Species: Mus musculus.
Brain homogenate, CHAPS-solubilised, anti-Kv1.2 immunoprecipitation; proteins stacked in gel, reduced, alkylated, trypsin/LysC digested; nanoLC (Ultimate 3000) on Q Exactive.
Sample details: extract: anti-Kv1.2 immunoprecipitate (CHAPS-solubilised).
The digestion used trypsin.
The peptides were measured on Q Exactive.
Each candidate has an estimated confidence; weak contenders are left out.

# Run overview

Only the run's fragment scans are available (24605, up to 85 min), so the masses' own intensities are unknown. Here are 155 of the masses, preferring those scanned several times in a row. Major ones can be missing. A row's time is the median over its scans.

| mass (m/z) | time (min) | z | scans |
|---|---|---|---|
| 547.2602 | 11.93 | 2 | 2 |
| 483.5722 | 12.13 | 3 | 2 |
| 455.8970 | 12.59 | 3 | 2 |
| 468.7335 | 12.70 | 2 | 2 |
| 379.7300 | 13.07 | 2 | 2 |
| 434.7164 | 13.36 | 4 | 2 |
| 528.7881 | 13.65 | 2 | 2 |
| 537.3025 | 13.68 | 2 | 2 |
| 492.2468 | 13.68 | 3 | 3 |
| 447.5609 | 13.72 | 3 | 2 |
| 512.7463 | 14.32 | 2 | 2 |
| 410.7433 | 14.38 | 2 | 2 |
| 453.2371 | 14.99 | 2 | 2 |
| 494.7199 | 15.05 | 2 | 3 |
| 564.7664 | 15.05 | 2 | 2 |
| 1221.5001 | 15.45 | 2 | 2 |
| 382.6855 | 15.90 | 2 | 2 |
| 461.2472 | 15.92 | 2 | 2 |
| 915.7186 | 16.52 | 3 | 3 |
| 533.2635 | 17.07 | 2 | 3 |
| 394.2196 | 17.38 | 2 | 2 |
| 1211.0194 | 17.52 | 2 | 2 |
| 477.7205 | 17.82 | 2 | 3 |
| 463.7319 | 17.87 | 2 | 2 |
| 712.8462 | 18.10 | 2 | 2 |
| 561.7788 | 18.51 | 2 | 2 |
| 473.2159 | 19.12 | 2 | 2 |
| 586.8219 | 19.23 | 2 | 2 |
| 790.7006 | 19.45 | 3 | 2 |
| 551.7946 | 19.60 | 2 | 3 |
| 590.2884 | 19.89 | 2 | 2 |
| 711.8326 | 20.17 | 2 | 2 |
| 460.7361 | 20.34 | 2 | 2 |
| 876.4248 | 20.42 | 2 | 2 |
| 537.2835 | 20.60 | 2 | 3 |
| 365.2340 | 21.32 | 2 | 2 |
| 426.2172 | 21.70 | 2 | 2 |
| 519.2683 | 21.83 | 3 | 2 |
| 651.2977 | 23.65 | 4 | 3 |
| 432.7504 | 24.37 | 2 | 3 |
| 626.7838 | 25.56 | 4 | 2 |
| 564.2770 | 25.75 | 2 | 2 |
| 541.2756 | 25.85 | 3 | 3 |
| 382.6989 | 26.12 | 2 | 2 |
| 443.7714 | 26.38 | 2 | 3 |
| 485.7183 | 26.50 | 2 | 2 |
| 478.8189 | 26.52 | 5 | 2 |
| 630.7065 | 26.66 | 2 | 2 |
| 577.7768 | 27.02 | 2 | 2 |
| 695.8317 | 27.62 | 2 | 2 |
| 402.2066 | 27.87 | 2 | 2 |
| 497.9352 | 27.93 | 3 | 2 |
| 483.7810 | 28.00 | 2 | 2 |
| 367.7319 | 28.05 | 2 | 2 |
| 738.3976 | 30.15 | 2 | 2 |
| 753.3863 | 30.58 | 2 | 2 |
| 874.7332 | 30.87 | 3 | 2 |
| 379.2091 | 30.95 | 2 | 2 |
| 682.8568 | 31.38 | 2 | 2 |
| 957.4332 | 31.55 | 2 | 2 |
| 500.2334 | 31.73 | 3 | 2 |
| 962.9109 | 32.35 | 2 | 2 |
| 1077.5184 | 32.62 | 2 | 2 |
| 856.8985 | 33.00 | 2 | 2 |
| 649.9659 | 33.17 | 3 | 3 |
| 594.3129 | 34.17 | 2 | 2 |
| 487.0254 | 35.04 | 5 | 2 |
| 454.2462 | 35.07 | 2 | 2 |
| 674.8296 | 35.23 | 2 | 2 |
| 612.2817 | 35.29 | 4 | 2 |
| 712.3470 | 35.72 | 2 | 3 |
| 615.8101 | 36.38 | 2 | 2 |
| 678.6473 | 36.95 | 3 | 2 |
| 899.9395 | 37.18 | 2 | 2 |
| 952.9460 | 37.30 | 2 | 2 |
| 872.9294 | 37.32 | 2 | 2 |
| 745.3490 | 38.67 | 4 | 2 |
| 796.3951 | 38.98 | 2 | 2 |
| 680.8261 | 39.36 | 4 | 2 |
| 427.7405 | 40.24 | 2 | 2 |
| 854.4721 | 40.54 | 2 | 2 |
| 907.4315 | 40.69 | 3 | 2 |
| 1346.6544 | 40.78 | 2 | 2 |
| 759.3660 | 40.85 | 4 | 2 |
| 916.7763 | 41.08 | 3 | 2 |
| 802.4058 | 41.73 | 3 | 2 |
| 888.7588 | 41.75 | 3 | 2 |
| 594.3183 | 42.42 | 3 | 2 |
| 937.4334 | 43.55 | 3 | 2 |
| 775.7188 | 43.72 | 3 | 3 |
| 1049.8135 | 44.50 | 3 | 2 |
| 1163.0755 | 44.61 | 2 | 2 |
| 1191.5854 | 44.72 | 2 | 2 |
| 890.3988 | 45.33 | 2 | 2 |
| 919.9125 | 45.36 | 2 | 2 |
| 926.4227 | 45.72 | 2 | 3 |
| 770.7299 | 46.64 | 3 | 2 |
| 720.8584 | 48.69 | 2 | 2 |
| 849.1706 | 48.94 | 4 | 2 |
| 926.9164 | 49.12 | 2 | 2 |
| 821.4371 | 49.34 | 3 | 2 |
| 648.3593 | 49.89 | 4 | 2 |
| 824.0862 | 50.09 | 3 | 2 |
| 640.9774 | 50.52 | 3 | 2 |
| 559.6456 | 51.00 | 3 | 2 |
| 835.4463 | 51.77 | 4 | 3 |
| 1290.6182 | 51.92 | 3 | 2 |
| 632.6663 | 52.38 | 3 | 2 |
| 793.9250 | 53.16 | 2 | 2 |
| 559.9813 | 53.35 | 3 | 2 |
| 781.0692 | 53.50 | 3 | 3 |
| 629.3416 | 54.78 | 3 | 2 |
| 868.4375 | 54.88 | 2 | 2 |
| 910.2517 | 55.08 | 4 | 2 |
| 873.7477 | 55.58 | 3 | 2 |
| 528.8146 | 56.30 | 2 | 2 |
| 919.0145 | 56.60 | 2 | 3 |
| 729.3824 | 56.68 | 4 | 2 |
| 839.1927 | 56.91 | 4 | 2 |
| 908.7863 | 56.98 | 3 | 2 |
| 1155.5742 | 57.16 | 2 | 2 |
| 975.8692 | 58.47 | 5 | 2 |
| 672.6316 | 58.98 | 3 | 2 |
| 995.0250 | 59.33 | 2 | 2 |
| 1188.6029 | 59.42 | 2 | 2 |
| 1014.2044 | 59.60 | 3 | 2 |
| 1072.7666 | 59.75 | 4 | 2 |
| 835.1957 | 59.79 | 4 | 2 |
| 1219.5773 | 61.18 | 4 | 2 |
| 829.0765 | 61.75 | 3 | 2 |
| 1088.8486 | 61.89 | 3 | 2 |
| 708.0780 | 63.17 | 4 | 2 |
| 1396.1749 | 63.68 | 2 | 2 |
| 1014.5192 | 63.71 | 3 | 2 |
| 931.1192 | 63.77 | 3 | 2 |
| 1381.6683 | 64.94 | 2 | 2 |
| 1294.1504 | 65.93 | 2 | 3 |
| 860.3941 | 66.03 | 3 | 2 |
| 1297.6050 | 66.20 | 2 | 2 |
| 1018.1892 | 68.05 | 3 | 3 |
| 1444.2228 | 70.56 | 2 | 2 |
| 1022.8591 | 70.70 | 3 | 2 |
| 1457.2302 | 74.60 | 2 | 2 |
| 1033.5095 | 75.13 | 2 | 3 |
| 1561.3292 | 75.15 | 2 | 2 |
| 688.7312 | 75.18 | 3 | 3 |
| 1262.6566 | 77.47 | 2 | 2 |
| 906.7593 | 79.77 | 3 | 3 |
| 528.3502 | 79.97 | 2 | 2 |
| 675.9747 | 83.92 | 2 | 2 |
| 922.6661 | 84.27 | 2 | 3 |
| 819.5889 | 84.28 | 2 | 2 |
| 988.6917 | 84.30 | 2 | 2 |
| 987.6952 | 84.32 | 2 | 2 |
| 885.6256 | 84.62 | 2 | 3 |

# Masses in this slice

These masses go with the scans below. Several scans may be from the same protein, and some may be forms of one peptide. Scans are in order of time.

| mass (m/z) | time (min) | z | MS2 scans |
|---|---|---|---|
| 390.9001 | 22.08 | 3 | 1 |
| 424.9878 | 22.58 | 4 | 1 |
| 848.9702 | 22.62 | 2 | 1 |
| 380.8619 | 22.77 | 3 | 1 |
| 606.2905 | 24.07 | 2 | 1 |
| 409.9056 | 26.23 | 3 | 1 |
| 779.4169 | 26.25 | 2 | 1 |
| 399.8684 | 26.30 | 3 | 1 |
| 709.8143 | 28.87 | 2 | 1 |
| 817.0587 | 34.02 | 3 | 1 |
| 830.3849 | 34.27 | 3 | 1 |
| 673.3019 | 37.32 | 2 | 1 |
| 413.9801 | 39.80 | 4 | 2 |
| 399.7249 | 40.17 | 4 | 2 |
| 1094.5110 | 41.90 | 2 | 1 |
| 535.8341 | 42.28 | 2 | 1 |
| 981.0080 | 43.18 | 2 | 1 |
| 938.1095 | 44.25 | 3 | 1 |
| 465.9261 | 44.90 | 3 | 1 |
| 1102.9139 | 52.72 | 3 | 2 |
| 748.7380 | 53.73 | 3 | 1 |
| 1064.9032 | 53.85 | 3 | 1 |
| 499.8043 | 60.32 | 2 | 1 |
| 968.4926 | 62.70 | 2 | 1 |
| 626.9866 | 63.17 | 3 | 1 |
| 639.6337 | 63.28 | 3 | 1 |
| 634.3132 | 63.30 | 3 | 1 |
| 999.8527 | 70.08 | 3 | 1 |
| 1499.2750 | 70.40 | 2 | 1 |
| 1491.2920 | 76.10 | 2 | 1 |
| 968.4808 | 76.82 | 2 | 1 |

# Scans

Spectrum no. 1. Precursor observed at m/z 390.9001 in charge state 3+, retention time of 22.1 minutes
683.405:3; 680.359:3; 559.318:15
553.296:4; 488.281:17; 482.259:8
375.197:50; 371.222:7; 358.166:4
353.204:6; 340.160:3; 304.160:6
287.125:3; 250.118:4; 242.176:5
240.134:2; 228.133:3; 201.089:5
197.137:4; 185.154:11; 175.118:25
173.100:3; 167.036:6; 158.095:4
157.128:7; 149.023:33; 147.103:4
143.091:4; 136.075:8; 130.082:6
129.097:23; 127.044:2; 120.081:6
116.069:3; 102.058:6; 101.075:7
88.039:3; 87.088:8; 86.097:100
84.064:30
Assigned peaks: 175.118 (y1 +R); 304.160 (y2 +E); 375.197 (y3 +A); 488.281 (y4 +I); 559.318 (y5 +A); 353.204 (y9³⁺); 683.405 (b6); 86.097 (imm L/I)
Sequence: LKELQAIAER
Match probability: 0.99
Close rivals: none

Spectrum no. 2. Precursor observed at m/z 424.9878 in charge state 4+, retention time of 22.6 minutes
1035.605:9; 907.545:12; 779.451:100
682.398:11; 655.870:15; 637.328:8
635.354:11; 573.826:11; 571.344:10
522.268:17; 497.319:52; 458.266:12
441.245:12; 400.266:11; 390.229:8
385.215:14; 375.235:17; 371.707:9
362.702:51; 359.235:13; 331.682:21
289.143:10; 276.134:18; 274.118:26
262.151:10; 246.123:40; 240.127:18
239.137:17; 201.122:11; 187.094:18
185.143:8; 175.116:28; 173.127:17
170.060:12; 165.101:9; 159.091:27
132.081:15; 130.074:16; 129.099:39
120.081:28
Assigned peaks: 175.116 (y1 +R); 400.266 (y3 +PK); 497.319 (y4 +P); 682.398 (y6 +GQ); 779.451 (y7 +P); 390.229 (y7²⁺); 907.545 (y8 +K); 1035.605 (y9 +Q); 655.870 (y11²⁺ +FQ); 201.122 (b2 +LS); 573.826 (y10-NH3²⁺); 173.127 (a2); 246.123 (int(SW-CO)); 274.118 (int(SW)); 276.134 (int(FQ)); 385.215 (int(QQK)); 120.081 (imm F); 159.091 (imm W)
Sequence: LSWFQQKPGQPPKR
Match probability: 0.99
Close rivals: none

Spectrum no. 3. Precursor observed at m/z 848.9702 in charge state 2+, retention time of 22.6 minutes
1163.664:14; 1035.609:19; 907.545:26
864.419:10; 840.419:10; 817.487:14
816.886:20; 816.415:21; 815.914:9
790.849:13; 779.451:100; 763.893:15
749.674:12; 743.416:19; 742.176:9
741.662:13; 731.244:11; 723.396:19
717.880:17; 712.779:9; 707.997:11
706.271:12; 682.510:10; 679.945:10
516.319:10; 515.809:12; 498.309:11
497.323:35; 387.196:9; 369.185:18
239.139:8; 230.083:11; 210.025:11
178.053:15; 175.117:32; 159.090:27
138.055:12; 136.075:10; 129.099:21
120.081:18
Same neutral mass as scan 2, in a different charge state and at about the same time. Shared peaks include scan 2's y1, y4, y7, y8 and y9.
Assigned peaks: 175.117 (y1 +R); 497.323 (y4 +PPK); 779.451 (y7 +PGQ); 907.545 (y8 +K); 1035.609 (y9 +Q); 1163.664 (y10 +Q); 387.196 (b3 +LSW); 120.081 (imm F); 159.090 (imm W)
Sequence: LSWFQQKPGQPPKR
Match probability: 0.99
Close rivals: none

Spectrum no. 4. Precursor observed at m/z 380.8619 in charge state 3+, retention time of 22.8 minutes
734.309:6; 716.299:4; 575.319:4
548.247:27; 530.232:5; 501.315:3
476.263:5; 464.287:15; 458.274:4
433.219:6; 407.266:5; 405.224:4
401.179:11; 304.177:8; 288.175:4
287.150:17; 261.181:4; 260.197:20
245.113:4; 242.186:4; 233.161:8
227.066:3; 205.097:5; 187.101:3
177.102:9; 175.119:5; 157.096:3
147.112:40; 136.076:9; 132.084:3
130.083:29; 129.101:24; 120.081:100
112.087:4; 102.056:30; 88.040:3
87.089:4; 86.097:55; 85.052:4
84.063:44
Assigned peaks: 147.112 (y1 +K); 260.197 (y2 +I); 407.266 (y3 +F); 464.287 (y4 +G); 304.177 (b2 +FR); 433.219 (b3 +E); 548.247 (b4 +D); 734.309 (b6 +EG); 129.101 (y1-H2O); 242.186 (y2-H2O); 575.319 (y5-H2O); 287.150 (b2-NH3); 530.232 (b4-H2O); 716.299 (b6-H2O); 405.224 (a3); 177.102 (int(GF-CO)); 205.097 (int(GF)); 401.179 (int(RED)); 86.097 (imm L/I); 88.040 (imm D); 102.056 (imm E); 112.087 (imm R-NH3); 120.081 (imm F)
Sequence: FREDEGFIK
Match probability: 0.99
Close rivals: none

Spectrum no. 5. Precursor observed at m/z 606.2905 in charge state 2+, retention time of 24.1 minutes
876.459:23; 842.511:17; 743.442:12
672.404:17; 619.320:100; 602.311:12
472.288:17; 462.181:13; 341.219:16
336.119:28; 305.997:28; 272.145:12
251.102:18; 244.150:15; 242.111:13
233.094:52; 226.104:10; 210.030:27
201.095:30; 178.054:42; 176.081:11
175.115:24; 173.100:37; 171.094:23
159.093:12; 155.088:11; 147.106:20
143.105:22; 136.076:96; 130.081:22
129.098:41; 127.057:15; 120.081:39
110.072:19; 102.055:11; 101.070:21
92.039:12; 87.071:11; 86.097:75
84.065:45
Assigned peaks: 619.320 (y5); 876.459 (y8 +SGI); 336.119 (b2 +[+57.0215]-YD); 86.097 (imm L/I); 136.076 (imm Y)
Sequence: [+57.0215]-YDSGIPPYSR
Match probability: 0.20
Close rivals: YD[+57.0215]SGIPPYSR (0.15)
Positional isomers that this scan does not fully resolve.

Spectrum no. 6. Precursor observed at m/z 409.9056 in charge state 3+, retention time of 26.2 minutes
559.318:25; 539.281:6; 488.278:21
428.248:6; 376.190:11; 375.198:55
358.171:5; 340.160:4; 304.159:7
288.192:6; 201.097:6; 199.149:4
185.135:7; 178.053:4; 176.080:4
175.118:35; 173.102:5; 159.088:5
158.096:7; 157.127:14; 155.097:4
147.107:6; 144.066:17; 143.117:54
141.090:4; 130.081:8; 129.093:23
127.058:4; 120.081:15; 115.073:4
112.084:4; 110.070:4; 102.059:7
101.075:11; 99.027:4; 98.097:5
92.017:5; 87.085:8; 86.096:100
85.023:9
Compared with scan 1, this peptide measures about 57.02 Da heavier. Shared peaks include scan 1's y1, y2, y3, y4 and y5.
Assigned peaks: 175.118 (y1 +R); 304.159 (y2 +E); 375.198 (y3 +A); 488.278 (y4 +I); 559.318 (y5 +A); 428.248 (b3 +[+57.0215]-LKE); 358.171 (y3-NH3); 143.117 (a1); 86.096 (imm L/I)
Sequence: [+57.0215]-LKELQAIAER
Match probability: 0.55
Close rivals: LKE[+57.0215]LQAIAER (0.15); LK[+57.0215]ELQAIAER (0.05)
Positional isomers that this scan does not fully resolve.

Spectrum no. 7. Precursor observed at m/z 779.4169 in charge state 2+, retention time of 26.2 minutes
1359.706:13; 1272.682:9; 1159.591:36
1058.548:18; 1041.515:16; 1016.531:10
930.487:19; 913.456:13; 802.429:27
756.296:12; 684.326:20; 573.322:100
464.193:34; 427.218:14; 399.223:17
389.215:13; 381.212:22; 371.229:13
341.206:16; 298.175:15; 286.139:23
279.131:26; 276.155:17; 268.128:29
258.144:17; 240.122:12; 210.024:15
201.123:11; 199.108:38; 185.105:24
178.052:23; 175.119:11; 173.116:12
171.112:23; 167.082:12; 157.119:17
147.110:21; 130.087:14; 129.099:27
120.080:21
Assigned peaks: 147.110 (y1 +K); 276.155 (y2 +E); 573.322 (y5 +PSL); 802.429 (y7 +TQ); 930.487 (y8 +Q); 1058.548 (y9 +Q); 1159.591 (y10 +T); 1272.682 (y11 +L); 1359.706 (y12 +S); 199.108 (b2 +TP); 286.139 (b3 +S); 399.223 (b4 +L); 130.087 (y1-NH3); 371.229 (y3-H2O); 913.456 (y8-NH3); 1041.515 (y9-NH3); 268.128 (b3-H2O); 381.212 (b4-H2O); 171.112 (a2); 258.144 (a3); 201.123 (int(SL)); 298.175 (int(PSL)); 427.218 (int(PSLE))
Sequence: TPSLTQQTQPSLEK
Match probability: 0.99
Close rivals: none

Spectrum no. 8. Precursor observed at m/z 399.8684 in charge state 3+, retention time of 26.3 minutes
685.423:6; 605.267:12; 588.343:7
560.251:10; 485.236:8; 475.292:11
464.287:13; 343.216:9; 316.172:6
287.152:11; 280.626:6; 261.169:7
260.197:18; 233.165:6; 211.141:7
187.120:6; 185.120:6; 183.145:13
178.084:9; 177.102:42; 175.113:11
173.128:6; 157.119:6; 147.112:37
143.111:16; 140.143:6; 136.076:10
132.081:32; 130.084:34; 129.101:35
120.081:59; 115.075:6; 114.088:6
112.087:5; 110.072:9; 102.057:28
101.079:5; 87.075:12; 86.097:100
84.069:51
Assigned peaks: 147.112 (y1 +K); 260.197 (y2 +I); 464.287 (y4 +GF); 605.267 (b4); 129.101 (y1-H2O); 287.152 (b2-NH3); 86.097 (imm L/I); 112.087 (imm R-NH3); 120.081 (imm F)
Sequence: FRED[+57.0215]EGFIK
Match probability: 0.30
Close rivals: FRE[+57.0215]DEGFIK (0.30); [+57.0215]-FREDEGFIK (0.15)
Positional isomers that this scan does not fully resolve.

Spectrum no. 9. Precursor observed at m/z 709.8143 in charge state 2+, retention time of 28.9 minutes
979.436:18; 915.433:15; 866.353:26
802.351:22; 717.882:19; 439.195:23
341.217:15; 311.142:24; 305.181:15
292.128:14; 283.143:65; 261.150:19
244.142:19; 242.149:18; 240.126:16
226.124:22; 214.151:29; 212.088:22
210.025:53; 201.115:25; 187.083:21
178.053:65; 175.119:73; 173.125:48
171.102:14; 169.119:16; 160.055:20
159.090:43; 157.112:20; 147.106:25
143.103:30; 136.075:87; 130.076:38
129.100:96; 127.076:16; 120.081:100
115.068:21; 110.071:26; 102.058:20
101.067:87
Assigned peaks: 866.353 (y7); 979.436 (y8 +L); 311.142 (b2 +FY); 283.143 (a2); 120.081 (imm F); 136.075 (imm Y)
Sequence: FYELGEEAM[+15.9949]E[+57.0215]K
Match probability: 0.15
Close rivals: FYELGEE[+57.0215]AM[+15.9949]EK (0.10); FYELGE[+57.0215]EAM[+15.9949]EK (0.10)
Positional isomers that this scan does not fully resolve.

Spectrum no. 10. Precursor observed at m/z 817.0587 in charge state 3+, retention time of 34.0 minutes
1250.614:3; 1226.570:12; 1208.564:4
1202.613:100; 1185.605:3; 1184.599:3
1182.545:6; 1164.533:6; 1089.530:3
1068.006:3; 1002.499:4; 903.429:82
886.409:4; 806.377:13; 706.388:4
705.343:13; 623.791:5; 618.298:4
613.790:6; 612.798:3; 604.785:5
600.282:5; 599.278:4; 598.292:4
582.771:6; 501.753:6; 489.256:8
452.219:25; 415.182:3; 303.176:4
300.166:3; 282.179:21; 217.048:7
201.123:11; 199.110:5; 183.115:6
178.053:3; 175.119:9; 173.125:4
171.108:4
Assigned peaks: 175.119 (y1 +R); 598.292 (y6); 1182.545 (b12); 1250.614 (y14-NH3); 1164.533 (b12-H2O)
Sequence: AGTQEPSPDPTTASAAAAQVPDGGPR
Match probability: 0.60
Close rivals: none

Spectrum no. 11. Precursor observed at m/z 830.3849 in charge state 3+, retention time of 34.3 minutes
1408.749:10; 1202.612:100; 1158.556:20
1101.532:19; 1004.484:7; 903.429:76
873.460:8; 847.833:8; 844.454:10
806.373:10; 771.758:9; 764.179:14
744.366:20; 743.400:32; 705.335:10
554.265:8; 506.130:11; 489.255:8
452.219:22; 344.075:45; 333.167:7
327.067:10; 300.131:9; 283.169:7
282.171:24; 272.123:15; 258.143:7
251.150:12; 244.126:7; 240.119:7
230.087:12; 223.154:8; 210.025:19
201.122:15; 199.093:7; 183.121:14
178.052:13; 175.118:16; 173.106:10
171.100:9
Assigned peaks: 175.118 (y1 +R); 743.400 (y7); 844.454 (y8 +T); 1004.484 (y9 +C[+57.0215]); 1101.532 (y10 +P); 1158.556 (y11 +G)
Sequence: SAQC[+57.0215]TAQPLSTGQGPC[+57.0215]TPALEASR with an M+1 precursor
Match probability: 0.30
Close rivals: SAQC[+57.0215]TAQ[+0.9840]PLSTGQGPC[+57.0215]TPALEASR (0.20); SAQ[+0.9840]C[+57.0215]TAQPLSTGQGPC[+57.0215]TPALEASR (0.15); SAQC[+57.0215]TAQPLSTGQ[+0.9840]GPC[+57.0215]TPALEASR (0.15)

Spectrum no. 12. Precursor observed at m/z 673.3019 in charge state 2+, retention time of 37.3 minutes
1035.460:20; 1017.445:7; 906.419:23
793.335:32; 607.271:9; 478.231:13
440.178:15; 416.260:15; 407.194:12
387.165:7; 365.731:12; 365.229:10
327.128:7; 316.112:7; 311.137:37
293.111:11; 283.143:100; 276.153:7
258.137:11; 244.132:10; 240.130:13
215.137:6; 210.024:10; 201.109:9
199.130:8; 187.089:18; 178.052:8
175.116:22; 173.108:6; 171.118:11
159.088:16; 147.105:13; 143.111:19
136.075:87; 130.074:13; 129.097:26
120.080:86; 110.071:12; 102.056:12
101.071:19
Assigned peaks: 276.153 (y2 +EK); 407.194 (y3 +M); 478.231 (y4 +A); 607.271 (y5 +E); 793.335 (y7 +GE); 906.419 (y8 +L); 1035.460 (y9 +E); 311.137 (b2 +FY); 440.178 (b3 +E); 1017.445 (y9-H2O); 283.143 (a2); 293.111 (int(YE)); 316.112 (int(GEE)); 120.080 (imm F); 136.075 (imm Y)
Sequence: FYELGEEAMEK
Match probability: 0.99
Close rivals: none

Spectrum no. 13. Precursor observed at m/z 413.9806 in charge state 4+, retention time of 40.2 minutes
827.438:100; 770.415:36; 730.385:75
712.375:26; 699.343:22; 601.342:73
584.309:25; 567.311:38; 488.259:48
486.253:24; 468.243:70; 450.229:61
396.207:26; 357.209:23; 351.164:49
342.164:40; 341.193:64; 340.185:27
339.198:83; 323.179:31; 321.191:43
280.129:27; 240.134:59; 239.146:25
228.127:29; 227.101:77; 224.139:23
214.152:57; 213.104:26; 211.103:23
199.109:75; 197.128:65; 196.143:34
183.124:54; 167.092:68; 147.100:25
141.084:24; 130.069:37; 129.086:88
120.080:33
Assigned peaks: 341.193 (y2 +H[+57.0215]K); 488.259 (y3 +F); 601.342 (y4 +L); 730.385 (y5 +E); 827.438 (y6 +P); 357.209 (b3 +EKV); 486.253 (b4 +E); 323.179 (y2-H2O); 712.375 (y5-H2O); 240.134 (b2-H2O); 339.198 (b3-H2O); 340.185 (b3-NH3); 468.243 (b4-H2O); 567.311 (b5-H2O); 227.101 (int(PE)); 120.080 (imm F)
Sequence: EKVEVQLPELFH[+57.0215]K
Match probability: 0.70
Close rivals: none

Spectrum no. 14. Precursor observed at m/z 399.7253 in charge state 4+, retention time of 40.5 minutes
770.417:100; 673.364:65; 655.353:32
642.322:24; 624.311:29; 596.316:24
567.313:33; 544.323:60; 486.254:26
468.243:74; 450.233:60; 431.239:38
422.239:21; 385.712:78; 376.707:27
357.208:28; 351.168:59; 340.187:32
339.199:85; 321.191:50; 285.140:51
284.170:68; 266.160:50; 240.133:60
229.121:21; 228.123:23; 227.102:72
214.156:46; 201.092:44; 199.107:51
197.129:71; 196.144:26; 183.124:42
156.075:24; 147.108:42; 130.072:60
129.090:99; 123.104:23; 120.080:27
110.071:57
Assigned peaks: 284.170 (y2 +HK); 431.239 (y3 +F); 544.323 (y4 +L); 673.364 (y5 +E); 770.417 (y6 +P); 385.712 (y6²⁺); 357.208 (b3 +EKV); 486.254 (b4 +E); 266.160 (y2-H2O); 655.353 (y5-H2O); 376.707 (y6-H2O²⁺); 240.133 (b2-H2O); 339.199 (b3-H2O); 340.187 (b3-NH3); 468.243 (b4-H2O); 567.313 (b5-H2O); 199.107 (int(PE-CO)); 227.102 (int(PE)); 624.311 (int(PELFH)); 110.071 (imm H); 120.080 (imm F)
Sequence: EKVEVQLPELFHK
Match probability: 0.99
Close rivals: none

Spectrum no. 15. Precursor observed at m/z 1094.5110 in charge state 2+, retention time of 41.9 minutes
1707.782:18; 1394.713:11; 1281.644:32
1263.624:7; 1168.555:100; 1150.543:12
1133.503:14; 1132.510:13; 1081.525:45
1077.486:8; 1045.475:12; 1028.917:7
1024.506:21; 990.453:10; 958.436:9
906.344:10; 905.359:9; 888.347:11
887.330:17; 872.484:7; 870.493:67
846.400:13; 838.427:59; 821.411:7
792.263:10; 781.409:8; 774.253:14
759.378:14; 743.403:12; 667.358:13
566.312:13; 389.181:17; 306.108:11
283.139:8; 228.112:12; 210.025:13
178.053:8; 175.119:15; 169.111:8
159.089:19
Assigned peaks: nothing assigned
Sequence: no confident match

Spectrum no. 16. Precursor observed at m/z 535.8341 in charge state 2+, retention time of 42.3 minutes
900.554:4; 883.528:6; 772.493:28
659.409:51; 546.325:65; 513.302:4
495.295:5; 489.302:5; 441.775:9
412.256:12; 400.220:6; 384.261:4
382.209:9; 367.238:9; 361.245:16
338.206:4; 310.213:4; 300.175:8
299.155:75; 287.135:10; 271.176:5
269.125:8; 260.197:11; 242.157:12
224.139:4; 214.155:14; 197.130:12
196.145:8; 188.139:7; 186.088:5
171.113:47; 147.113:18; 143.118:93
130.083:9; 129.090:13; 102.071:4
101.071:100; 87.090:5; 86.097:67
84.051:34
Assigned peaks: 147.113 (y1 +K); 260.197 (y2 +L); 361.245 (y3 +T); 489.302 (y4 +Q); 546.325 (y5 +G); 659.409 (y6 +L); 772.493 (y7 +I); 900.554 (y8 +Q); 171.113 (b2 +GL); 412.256 (b4 +QI); 883.528 (y8-NH3); 441.775 (y8-H2O²⁺); 143.118 (a2); 271.176 (a3); 384.261 (a4); 186.088 (int(GQ)); 269.125 (int(GQT-H2O)); 287.135 (int(GQT)); 400.220 (int(LGQT)); 86.097 (imm L/I); 101.071 (imm Q)
Sequence: GLQILGQTLK
Match probability: 0.99
Close rivals: none

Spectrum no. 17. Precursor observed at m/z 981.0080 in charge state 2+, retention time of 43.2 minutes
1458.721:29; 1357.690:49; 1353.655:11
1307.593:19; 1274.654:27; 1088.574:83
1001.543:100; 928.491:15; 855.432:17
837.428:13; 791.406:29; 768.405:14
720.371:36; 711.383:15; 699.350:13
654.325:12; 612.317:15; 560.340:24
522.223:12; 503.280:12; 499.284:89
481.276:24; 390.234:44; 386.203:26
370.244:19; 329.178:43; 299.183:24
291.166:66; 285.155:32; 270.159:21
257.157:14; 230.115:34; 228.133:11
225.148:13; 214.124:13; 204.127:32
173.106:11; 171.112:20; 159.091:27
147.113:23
Assigned peaks: 147.113 (y1 +K); 291.166 (y3 +SG); 390.234 (y4 +V); 560.340 (y6 +GI); 720.371 (y7 +C[+57.0215]); 791.406 (y8 +A); 1001.543 (y10 +PL); 1088.574 (y11 +S); 1274.654 (y12 +W); 171.112 (b1 +[+57.0215]-I); 228.133 (b2 +G); 1357.690 (y13-H2O); 285.155 (int(GVGA)); 612.317 (int(PLAC[+57.0215]GI)); 159.091 (imm W)
Sequence: [+57.0215]-IGVGAMTWSPLAC[+57.0215]GIVSGK
Match probability: 0.50
Close rivals: IGVGAM[+57.0215]TWSPLAC[+57.0215]GIVSGK (0.30)
Positional isomers that this scan does not fully resolve.

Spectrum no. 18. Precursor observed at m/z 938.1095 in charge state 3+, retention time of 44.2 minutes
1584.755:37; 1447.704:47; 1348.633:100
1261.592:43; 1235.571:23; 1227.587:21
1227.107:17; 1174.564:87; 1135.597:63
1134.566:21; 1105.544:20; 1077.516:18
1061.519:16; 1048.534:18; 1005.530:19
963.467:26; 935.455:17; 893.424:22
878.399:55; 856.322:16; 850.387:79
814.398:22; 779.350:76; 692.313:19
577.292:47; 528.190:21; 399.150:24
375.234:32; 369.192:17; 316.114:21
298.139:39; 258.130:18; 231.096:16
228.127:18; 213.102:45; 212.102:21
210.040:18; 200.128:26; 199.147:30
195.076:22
Assigned peaks: 375.234 (y3 +LSR); 577.292 (y5 +SD); 692.313 (y6 +D); 779.350 (y7 +S); 850.387 (y8 +A); 963.467 (y9 +L); 1077.516 (y10 +N); 1174.564 (y11 +P); 1261.592 (y12 +S); 1348.633 (y13 +S); 1447.704 (y14 +V); 1584.755 (y15 +H); 1005.530 (y19²⁺); 1227.107 (y23²⁺); 231.096 (b2 +ET); 399.150 (b4-H2O); 528.190 (b5-H2O); 856.322 (b8-H2O); 212.102 (int(PN)); 316.114 (int(EGE))
Sequence: ETEGEEQAQLLHVSSPNLASDSDLSR
Match probability: 0.99
Close rivals: none

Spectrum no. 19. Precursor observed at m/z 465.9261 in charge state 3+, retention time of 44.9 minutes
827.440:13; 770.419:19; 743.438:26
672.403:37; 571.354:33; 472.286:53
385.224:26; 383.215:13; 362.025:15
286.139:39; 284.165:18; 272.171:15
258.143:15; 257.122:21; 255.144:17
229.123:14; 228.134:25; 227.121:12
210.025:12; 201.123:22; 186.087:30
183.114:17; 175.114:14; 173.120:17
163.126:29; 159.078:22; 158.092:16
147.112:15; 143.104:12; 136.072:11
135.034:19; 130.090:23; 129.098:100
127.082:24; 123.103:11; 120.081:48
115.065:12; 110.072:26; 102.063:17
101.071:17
Assigned peaks: 147.112 (y1 +K); 770.419 (y6); 286.139 (b2 +VE[+57.0215]); 258.143 (a2); 101.071 (imm Q); 110.072 (imm H); 120.081 (imm F)
Sequence: VE[+57.0215]VQLPELFHK
Match probability: 0.20
Close rivals: [+57.0215]-VEVQLPELFHK (0.15)
Positional isomers that this scan does not fully resolve.

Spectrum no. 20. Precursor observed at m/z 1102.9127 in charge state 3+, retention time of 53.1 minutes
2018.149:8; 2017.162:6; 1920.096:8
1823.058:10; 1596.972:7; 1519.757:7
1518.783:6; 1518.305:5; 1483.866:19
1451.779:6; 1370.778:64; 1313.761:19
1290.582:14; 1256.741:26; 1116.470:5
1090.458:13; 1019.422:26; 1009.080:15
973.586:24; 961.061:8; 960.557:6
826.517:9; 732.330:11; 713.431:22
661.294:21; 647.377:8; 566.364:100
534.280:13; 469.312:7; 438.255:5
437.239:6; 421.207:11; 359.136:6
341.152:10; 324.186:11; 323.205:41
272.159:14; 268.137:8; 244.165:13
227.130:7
Assigned peaks: 244.165 (y2 +PK); 469.312 (y4 +PK); 566.364 (y5 +P); 713.431 (y6 +F); 826.517 (y7 +I); 973.586 (y8 +F); 1256.741 (y11 +PSV); 1313.761 (y12 +G); 1370.778 (y13 +G); 1483.866 (y14 +L); 1596.972 (y15 +L); 1823.058 (y17 +PE); 1920.096 (y18 +P); 960.557 (y18²⁺); 2017.162 (y19 +P); 1009.080 (y19²⁺); 1518.305 (y28²⁺); 272.159 (b3 +TVA); 1290.582 (b12); 323.205 (int(PPK)); 359.136 (int(PTC[+57.0215])); 421.207 (int(PPPE)); 437.239 (int(PPEL)); 647.377 (int(PPPELL)); 661.294 (int(PSTC[+57.0215]SK)); 961.061 (y18²⁺ iso1); 2018.149 (y19 iso1)
Sequence: TVAPSTC[+57.0215]SKPTC[+57.0215]PPPELLGGPSVFIFPPKPK
Match probability: 0.99
Close rivals: none

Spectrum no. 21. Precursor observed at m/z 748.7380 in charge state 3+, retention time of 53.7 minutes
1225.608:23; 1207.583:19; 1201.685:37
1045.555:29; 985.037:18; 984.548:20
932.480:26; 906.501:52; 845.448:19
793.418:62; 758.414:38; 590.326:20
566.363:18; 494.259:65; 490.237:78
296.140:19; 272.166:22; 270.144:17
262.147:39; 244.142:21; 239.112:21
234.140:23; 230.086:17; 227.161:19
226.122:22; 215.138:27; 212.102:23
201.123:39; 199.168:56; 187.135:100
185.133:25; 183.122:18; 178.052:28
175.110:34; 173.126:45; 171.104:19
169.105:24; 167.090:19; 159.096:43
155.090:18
Assigned peaks: 494.259 (y4); 793.418 (y7 +GNK); 906.501 (y8 +L); 201.123 (b2 +LS); 1225.608 (b11); 270.144 (b3-H2O); 1207.583 (b11-H2O); 173.126 (a2)
Sequence: LSSSIVH[+57.0215]EIDSILGNKPYSK
Match probability: 0.15
Close rivals: LSSSIVHEID[+57.0215]SILGNKPYSK (0.10); LSSSIVHE[+57.0215]IDSILGNKPYSK (0.10)
Positional isomers that this scan does not fully resolve.

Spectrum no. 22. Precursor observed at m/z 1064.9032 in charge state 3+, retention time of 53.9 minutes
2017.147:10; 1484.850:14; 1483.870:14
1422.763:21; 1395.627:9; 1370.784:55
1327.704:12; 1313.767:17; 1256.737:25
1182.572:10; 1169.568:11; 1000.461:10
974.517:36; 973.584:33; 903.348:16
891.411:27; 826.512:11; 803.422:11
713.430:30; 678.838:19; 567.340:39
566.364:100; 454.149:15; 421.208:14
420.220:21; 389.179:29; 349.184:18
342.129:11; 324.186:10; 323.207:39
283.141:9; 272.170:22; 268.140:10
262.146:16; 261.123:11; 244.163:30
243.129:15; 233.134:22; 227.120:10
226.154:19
Relative to scan 20, this peptide measures about 114.03 Da lighter. Shared peaks include scan 20's y6, y7, y8, y11, y12, y13, y14 and y19.
Assigned peaks: 244.163 (y2 +PK); 566.364 (y5 +PPK); 713.430 (y6 +F); 826.512 (y7 +I); 973.584 (y8 +F); 1256.737 (y11 +PSV); 1313.767 (y12 +G); 1370.784 (y13 +G); 1483.870 (y14 +L); 2017.147 (y19); 974.517 (y28³⁺); 226.154 (y2-H2O); 323.207 (int(PPK)); 421.208 (int(PPPE))
Sequence: TVAPSTCSKPTCPPPELLGGPSVFIFPPKPK
Match probability: 0.90
Close rivals: none

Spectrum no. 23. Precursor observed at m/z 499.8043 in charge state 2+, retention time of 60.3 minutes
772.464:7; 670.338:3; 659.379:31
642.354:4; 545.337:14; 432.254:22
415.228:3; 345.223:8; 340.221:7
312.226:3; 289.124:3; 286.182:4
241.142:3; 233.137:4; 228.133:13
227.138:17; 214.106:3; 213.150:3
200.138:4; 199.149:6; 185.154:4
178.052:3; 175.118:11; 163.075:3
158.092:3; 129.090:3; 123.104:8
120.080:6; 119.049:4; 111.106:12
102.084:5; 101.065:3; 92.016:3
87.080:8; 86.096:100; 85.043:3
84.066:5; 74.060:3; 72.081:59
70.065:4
Assigned peaks: 175.118 (y1 +R); 345.223 (y3 +GL); 432.254 (y4 +S); 545.337 (y5 +I); 659.379 (y6 +N); 772.464 (y7 +I); 227.138 (b2 +[+27.9949]-VV); 340.221 (b3 +I); 158.092 (y1-NH3); 415.228 (y4-NH3); 642.354 (y6-NH3); 312.226 (a3); 200.138 (int(IN-CO)); 228.133 (int(IN)); 72.081 (imm V); 86.096 (imm L/I)
Sequence: [+27.9949]-VVINISGLR
Match probability: 0.90
Close rivals: none

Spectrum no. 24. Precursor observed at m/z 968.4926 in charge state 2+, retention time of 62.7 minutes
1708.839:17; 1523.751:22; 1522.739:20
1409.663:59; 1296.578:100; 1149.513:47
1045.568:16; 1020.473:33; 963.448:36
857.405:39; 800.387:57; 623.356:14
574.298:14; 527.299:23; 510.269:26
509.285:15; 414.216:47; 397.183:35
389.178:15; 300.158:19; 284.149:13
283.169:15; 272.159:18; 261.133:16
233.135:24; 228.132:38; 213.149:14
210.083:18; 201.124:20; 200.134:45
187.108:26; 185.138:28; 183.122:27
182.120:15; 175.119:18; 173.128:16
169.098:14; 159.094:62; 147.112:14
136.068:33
Assigned peaks: 175.119 (y1 +R); 574.298 (y6); 800.387 (y8 +PE); 963.448 (y9 +Y); 1149.513 (y10 +E[+57.0215]); 1296.578 (y11 +F); 1409.663 (y12 +L); 1522.739 (y13 +L); 1708.839 (y14 +W); 228.132 (b2 +QV); 414.216 (b3 +W); 527.299 (b4 +L); 397.183 (b3-NH3); 509.285 (b4-H2O); 510.269 (b4-NH3); 623.356 (b5-NH3); 169.098 (int(PA)); 159.094 (imm W); 1523.751 (y13 iso1)
Sequence: QVWLLFE[+57.0215]YPESSGPAR
Match probability: 0.60
Close rivals: QVWLLFEYPE[+57.0215]SSGPAR (0.15)
Positional isomers that this scan does not fully resolve.

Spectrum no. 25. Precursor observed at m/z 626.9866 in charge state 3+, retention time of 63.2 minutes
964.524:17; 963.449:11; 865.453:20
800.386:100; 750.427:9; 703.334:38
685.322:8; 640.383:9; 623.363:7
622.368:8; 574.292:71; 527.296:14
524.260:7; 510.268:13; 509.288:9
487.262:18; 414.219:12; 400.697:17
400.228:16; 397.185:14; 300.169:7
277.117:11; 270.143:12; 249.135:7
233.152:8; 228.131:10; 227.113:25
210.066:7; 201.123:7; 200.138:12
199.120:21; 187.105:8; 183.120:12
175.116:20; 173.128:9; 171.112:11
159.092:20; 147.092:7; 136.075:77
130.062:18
Assigned peaks: 175.116 (y1 +R); 400.228 (y4 +GPA); 487.262 (y5 +S); 574.292 (y6 +S); 703.334 (y7 +E); 800.386 (y8 +P); 400.697 (y8²⁺); 963.449 (y9 +Y); 228.131 (b2 +QV); 527.296 (b4 +WL); 640.383 (b5 +L); 685.322 (y7-H2O); 397.185 (b3-NH3); 509.288 (b4-H2O); 510.268 (b4-NH3); 622.368 (b5-H2O); 200.138 (a2); 277.117 (int(FE)); 300.169 (int(WL)); 136.075 (imm Y); 159.092 (imm W)
Sequence: QVWLLFEYPESSGPAR
Match probability: 0.99
Close rivals: none

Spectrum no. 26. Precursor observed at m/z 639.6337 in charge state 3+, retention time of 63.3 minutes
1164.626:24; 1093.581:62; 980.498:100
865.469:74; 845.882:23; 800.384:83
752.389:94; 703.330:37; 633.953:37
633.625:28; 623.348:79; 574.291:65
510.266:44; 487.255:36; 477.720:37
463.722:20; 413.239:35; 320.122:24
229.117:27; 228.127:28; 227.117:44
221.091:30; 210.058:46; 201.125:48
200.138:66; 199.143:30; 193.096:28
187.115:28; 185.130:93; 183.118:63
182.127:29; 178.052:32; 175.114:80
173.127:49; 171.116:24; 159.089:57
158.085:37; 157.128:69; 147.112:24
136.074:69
Assigned peaks: 487.255 (y5); 574.291 (y6 +S); 703.330 (y7 +E); 800.384 (y8 +P); 510.266 (b4-NH3); 623.348 (b5-NH3); 200.138 (a2); 633.625 (p-H2O³⁺); 633.953 (p-NH3³⁺); 136.074 (imm Y)
Sequence: QVWLLFEYPESSGPAR with a calcium ion in place of two protons (+37.947 Da); the site is not settled
Match probability: 0.40
Close rivals: none

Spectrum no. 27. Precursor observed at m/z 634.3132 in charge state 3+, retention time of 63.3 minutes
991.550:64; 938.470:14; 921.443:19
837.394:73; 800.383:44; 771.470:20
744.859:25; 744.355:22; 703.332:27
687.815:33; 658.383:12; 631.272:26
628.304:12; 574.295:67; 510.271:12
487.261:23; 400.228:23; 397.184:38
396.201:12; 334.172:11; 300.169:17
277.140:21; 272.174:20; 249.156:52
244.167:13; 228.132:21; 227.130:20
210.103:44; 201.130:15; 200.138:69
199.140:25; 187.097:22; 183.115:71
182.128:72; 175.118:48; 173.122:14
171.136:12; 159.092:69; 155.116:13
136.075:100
Compared with scan 25, the neutral mass is about 21.98 Da heavier. Recurring here: that scan's b2, y1, y4, y5, y6, y7 and y8.
Assigned peaks: 175.118 (y1 +R); 400.228 (y4 +GPA); 487.261 (y5 +S); 574.295 (y6 +S); 703.332 (y7 +E); 800.383 (y8 +P); 631.272 (y11²⁺ +FE[+21.9819]Y); 687.815 (y12²⁺ +L); 744.355 (y13²⁺ +L); 837.394 (y14²⁺ +W); 228.132 (b2 +QV); 938.470 (b7); 396.201 (b3-H2O); 397.184 (b3-NH3); 510.271 (b4-NH3); 921.443 (b7-NH3); 200.138 (a2); 628.304 (p-H2O³⁺); 272.174 (int(WL-CO)); 300.169 (int(WL)); 136.075 (imm Y); 159.092 (imm W); 744.859 (y13²⁺ iso1)
Sequence: QVWLLFEYPESSGPAR plus a sodium ion in place of a proton (+21.982 Da), site not determined
Match probability: 0.90
Close rivals: none

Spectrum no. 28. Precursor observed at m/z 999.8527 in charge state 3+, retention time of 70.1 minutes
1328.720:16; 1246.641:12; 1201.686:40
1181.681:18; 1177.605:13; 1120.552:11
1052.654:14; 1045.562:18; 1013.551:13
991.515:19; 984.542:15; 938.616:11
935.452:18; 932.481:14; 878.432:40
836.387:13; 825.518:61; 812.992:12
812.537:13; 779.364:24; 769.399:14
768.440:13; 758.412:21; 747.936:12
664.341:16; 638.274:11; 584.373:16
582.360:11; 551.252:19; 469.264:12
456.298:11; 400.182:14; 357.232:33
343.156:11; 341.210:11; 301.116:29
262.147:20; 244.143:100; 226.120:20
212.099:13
Assigned peaks: 584.373 (y5); 825.518 (y8 +GAI); 938.616 (y9 +I); 1052.654 (y10 +N); 1181.681 (y11 +E); 1328.720 (y12 +M[+15.9949]); 301.116 (b3 +NEG); 400.182 (b4 +V)
Sequence: NEGVSSVLLGASNAEQLM[+15.9949]ENIGAIQVLPK
Match probability: 0.90
Close rivals: none

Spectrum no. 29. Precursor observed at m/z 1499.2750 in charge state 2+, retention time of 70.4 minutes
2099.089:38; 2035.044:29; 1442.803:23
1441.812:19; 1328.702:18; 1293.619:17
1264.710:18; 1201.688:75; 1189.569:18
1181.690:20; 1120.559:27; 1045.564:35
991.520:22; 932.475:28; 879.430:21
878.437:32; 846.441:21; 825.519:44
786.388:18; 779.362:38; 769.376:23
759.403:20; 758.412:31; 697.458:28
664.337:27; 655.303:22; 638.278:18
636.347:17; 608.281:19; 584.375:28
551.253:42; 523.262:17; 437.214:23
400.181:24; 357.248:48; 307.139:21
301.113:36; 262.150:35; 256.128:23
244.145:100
Same neutral mass as scan 28, in a different charge state and at about the same time. The peaks in common include that scan's b3, b4, y5, y8, y11 and y12.
Assigned peaks: 357.248 (y3 +LPK); 584.375 (y5 +QV); 697.458 (y6 +I); 825.519 (y8 +GA); 1181.690 (y11 +ENI); 1328.702 (y12 +M[+15.9949]); 1441.812 (y13 +L); 2099.089 (y20); 301.113 (b3 +NEG); 400.181 (b4 +V); 786.388 (b8); 655.303 (b7-H2O); 769.376 (b8-NH3); 1442.803 (y13 iso1)
Sequence: NEGVSSVLLGASNAEQLM[+15.9949]ENIGAIQVLPK
Match probability: 0.90
Close rivals: none

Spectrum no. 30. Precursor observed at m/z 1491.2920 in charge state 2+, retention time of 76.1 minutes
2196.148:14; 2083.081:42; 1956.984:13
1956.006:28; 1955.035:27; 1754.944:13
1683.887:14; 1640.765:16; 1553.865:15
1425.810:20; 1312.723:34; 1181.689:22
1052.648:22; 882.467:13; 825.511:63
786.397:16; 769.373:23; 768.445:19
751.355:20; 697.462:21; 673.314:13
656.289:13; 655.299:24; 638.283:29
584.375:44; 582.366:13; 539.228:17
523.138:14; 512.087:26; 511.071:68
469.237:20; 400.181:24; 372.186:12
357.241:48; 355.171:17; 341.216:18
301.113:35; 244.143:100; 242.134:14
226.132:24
Relative to scan 29, the neutral mass is about 15.97 Da lighter. Recurring here: that scan's b3, b4, b8, y5, y6, y8 and y11. Shifted by that mass: that scan's y12 to 1312.723, y20 to 2083.081.
Assigned peaks: 584.375 (y5); 697.462 (y6 +I); 825.511 (y8 +GA); 1052.648 (y10 +NI); 1181.689 (y11 +E); 1312.723 (y12 +M); 1425.810 (y13 +L); 1553.865 (y14 +Q); 1955.035 (y18); 2083.081 (y20 +GA); 2196.148 (y21 +L); 301.113 (b3 +NEG); 400.181 (b4 +V); 673.314 (b7 +SSV); 786.397 (b8 +L); 655.299 (b7-H2O); 656.289 (b7-NH3); 769.373 (b8-NH3); 882.467 (b9-NH3); 372.186 (a4); 341.216 (int(IQV))
Sequence: NEGVSSVLLGASNAEQLMENIGAIQVLPK
Match probability: 0.99
Close rivals: none

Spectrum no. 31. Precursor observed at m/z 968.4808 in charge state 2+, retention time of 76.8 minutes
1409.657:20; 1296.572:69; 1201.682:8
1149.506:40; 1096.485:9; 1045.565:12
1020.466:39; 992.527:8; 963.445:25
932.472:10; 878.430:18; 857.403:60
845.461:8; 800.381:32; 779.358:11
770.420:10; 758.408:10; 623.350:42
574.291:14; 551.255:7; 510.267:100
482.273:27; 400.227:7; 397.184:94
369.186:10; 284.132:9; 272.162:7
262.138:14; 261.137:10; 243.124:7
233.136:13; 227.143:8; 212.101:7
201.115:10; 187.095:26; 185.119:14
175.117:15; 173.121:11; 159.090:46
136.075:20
Against scan 25, the neutral mass is about 57.01 Da heavier. Shared peaks include scan 25's y1, y4 and y6. Shifted by that mass: that scan's y8 to 857.403, y9 to 1020.466.
Assigned peaks: 175.117 (y1 +R); 400.227 (y4 +GPA); 574.291 (y6 +SS); 857.403 (y8 +PE[+57.0215]); 1020.466 (y9 +Y); 1149.506 (y10 +E); 1296.572 (y11 +F); 1409.657 (y12 +L); 397.184 (b3-NH3); 510.267 (b4-NH3); 623.350 (b5-NH3); 770.420 (b6-NH3); 136.075 (imm Y); 159.090 (imm W)
Sequence: QVWLLFEYPE[+57.0215]SSGPAR
Match probability: 0.65
Close rivals: QVWLLFE[+57.0215]YPESSGPAR (0.05)
Positional isomers that this scan does not fully resolve.

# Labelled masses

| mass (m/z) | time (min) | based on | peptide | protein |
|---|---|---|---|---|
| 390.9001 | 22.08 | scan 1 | LKELQAIAER | Kcnab2 |
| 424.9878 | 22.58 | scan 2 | LSWFQQKPGQPPKR | - |
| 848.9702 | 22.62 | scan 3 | LSWFQQKPGQPPKR | - |
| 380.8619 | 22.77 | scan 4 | FREDEGFIK | Kcna1 (or a close relative) |
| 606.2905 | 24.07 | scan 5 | [+57.0215]-YDSGIPPYSR (only a guess) | Kcnab2, if the peptide is right |
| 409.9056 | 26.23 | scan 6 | [+57.0215]-LKELQAIAER (uncertain) | Kcnab2, if the peptide is right |
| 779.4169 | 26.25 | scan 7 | TPSLTQQTQPSLEK | Wnk2 |
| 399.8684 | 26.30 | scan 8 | FRED[+57.0215]EGFIK (only a guess) | Kcna1 (or a close relative), if the peptide is right |
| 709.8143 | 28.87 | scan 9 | FYELGEEAM[+15.9949]E[+57.0215]K (only a guess) | Kcna1, if the peptide is right |
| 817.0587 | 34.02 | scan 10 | AGTQEPSPDPTTASAAAAQVPDGGPR (uncertain) | a variant or close relative of Wnk2, if the peptide is right |
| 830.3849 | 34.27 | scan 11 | SAQC[+57.0215]TAQPLSTGQGPC[+57.0215]TPALEASR with an M+1 precursor (modification uncertain) | Wnk2 |
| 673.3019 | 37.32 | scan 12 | FYELGEEAMEK | Kcna1 |
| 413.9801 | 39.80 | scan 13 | EKVEVQLPELFH[+57.0215]K (uncertain) | Kcnab2, if the peptide is right |
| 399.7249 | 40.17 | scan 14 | EKVEVQLPELFHK | Kcnab2 |
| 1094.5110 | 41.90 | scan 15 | no label | - |
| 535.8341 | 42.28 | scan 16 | GLQILGQTLK | Kcna1 (or a close relative) |
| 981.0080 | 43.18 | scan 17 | [+57.0215]-IGVGAMTWSPLAC[+57.0215]GIVSGK (only a guess) | Kcnab2, if the peptide is right |
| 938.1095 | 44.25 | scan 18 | ETEGEEQAQLLHVSSPNLASDSDLSR | Kcna1 |
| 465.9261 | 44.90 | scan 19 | VE[+57.0215]VQLPELFHK (only a guess) | Kcnab2, if the peptide is right |
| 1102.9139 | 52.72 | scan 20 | TVAPSTC[+57.0215]SKPTC[+57.0215]PPPELLGGPSVFIFPPKPK | - |
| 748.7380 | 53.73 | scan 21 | LSSSIVH[+57.0215]EIDSILGNKPYSK (only a guess) | Kcnab2, if the peptide is right |
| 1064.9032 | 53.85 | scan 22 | TVAPSTCSKPTCPPPELLGGPSVFIFPPKPK | - |
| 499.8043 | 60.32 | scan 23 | [+27.9949]-VVINISGLR | Kcna1 (or a close relative) |
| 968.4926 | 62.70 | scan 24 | QVWLLFE[+57.0215]YPESSGPAR (uncertain) | Kcna1 (or a close relative), if the peptide is right |
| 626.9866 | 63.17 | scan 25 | QVWLLFEYPESSGPAR | Kcna1 (or a close relative) |
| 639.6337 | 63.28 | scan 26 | QVWLLFEYPESSGPAR with a calcium ion in place of two protons (+37.947 Da); the site is not settled (only a guess) | Kcna1 (or a close relative), if the peptide is right |
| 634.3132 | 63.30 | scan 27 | QVWLLFEYPESSGPAR plus a sodium ion in place of a proton (+21.982 Da), site not determined | Kcna1 (or a close relative) |
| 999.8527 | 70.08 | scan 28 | NEGVSSVLLGASNAEQLM[+15.9949]ENIGAIQVLPK | Kcnab2 |
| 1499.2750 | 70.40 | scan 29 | NEGVSSVLLGASNAEQLM[+15.9949]ENIGAIQVLPK | Kcnab2 |
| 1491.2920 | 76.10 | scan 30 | NEGVSSVLLGASNAEQLMENIGAIQVLPK | Kcnab2 |
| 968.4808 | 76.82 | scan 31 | QVWLLFEYPE[+57.0215]SSGPAR (uncertain) | Kcna1 (or a close relative), if the peptide is right |

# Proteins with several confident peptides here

- Scans 1, 14, 28, 29 and 30: 3 peptides of Voltage-gated potassium channel subunit beta-2 (Kcnab2, P62482). These scans cover residues 223-235, 289-298 and 314-342 of its 367 residues. Scans 5, 6, 13, 17, 19 and 21 may belong here too.
- Scans 4, 12, 16, 18, 23, 25 and 27: 6 peptides of Potassium voltage-gated channel subfamily A member 1 (Kcna1, P16388). These scans cover residues 39-47, 119-138, 152-167, 311-320 and 418-443 of its 495 residues. 4 of the peptides could also come from a close relative. Scans 8, 9, 24, 26 and 31 may belong here too.
- Scans 7 and 11: 2 peptides of Serine/threonine-protein kinase WNK2 (Wnk2, Q3UH66). These scans cover residues 1387-1410 and 1556-1569 of its 2149 residues. Scan 10 may belong here too.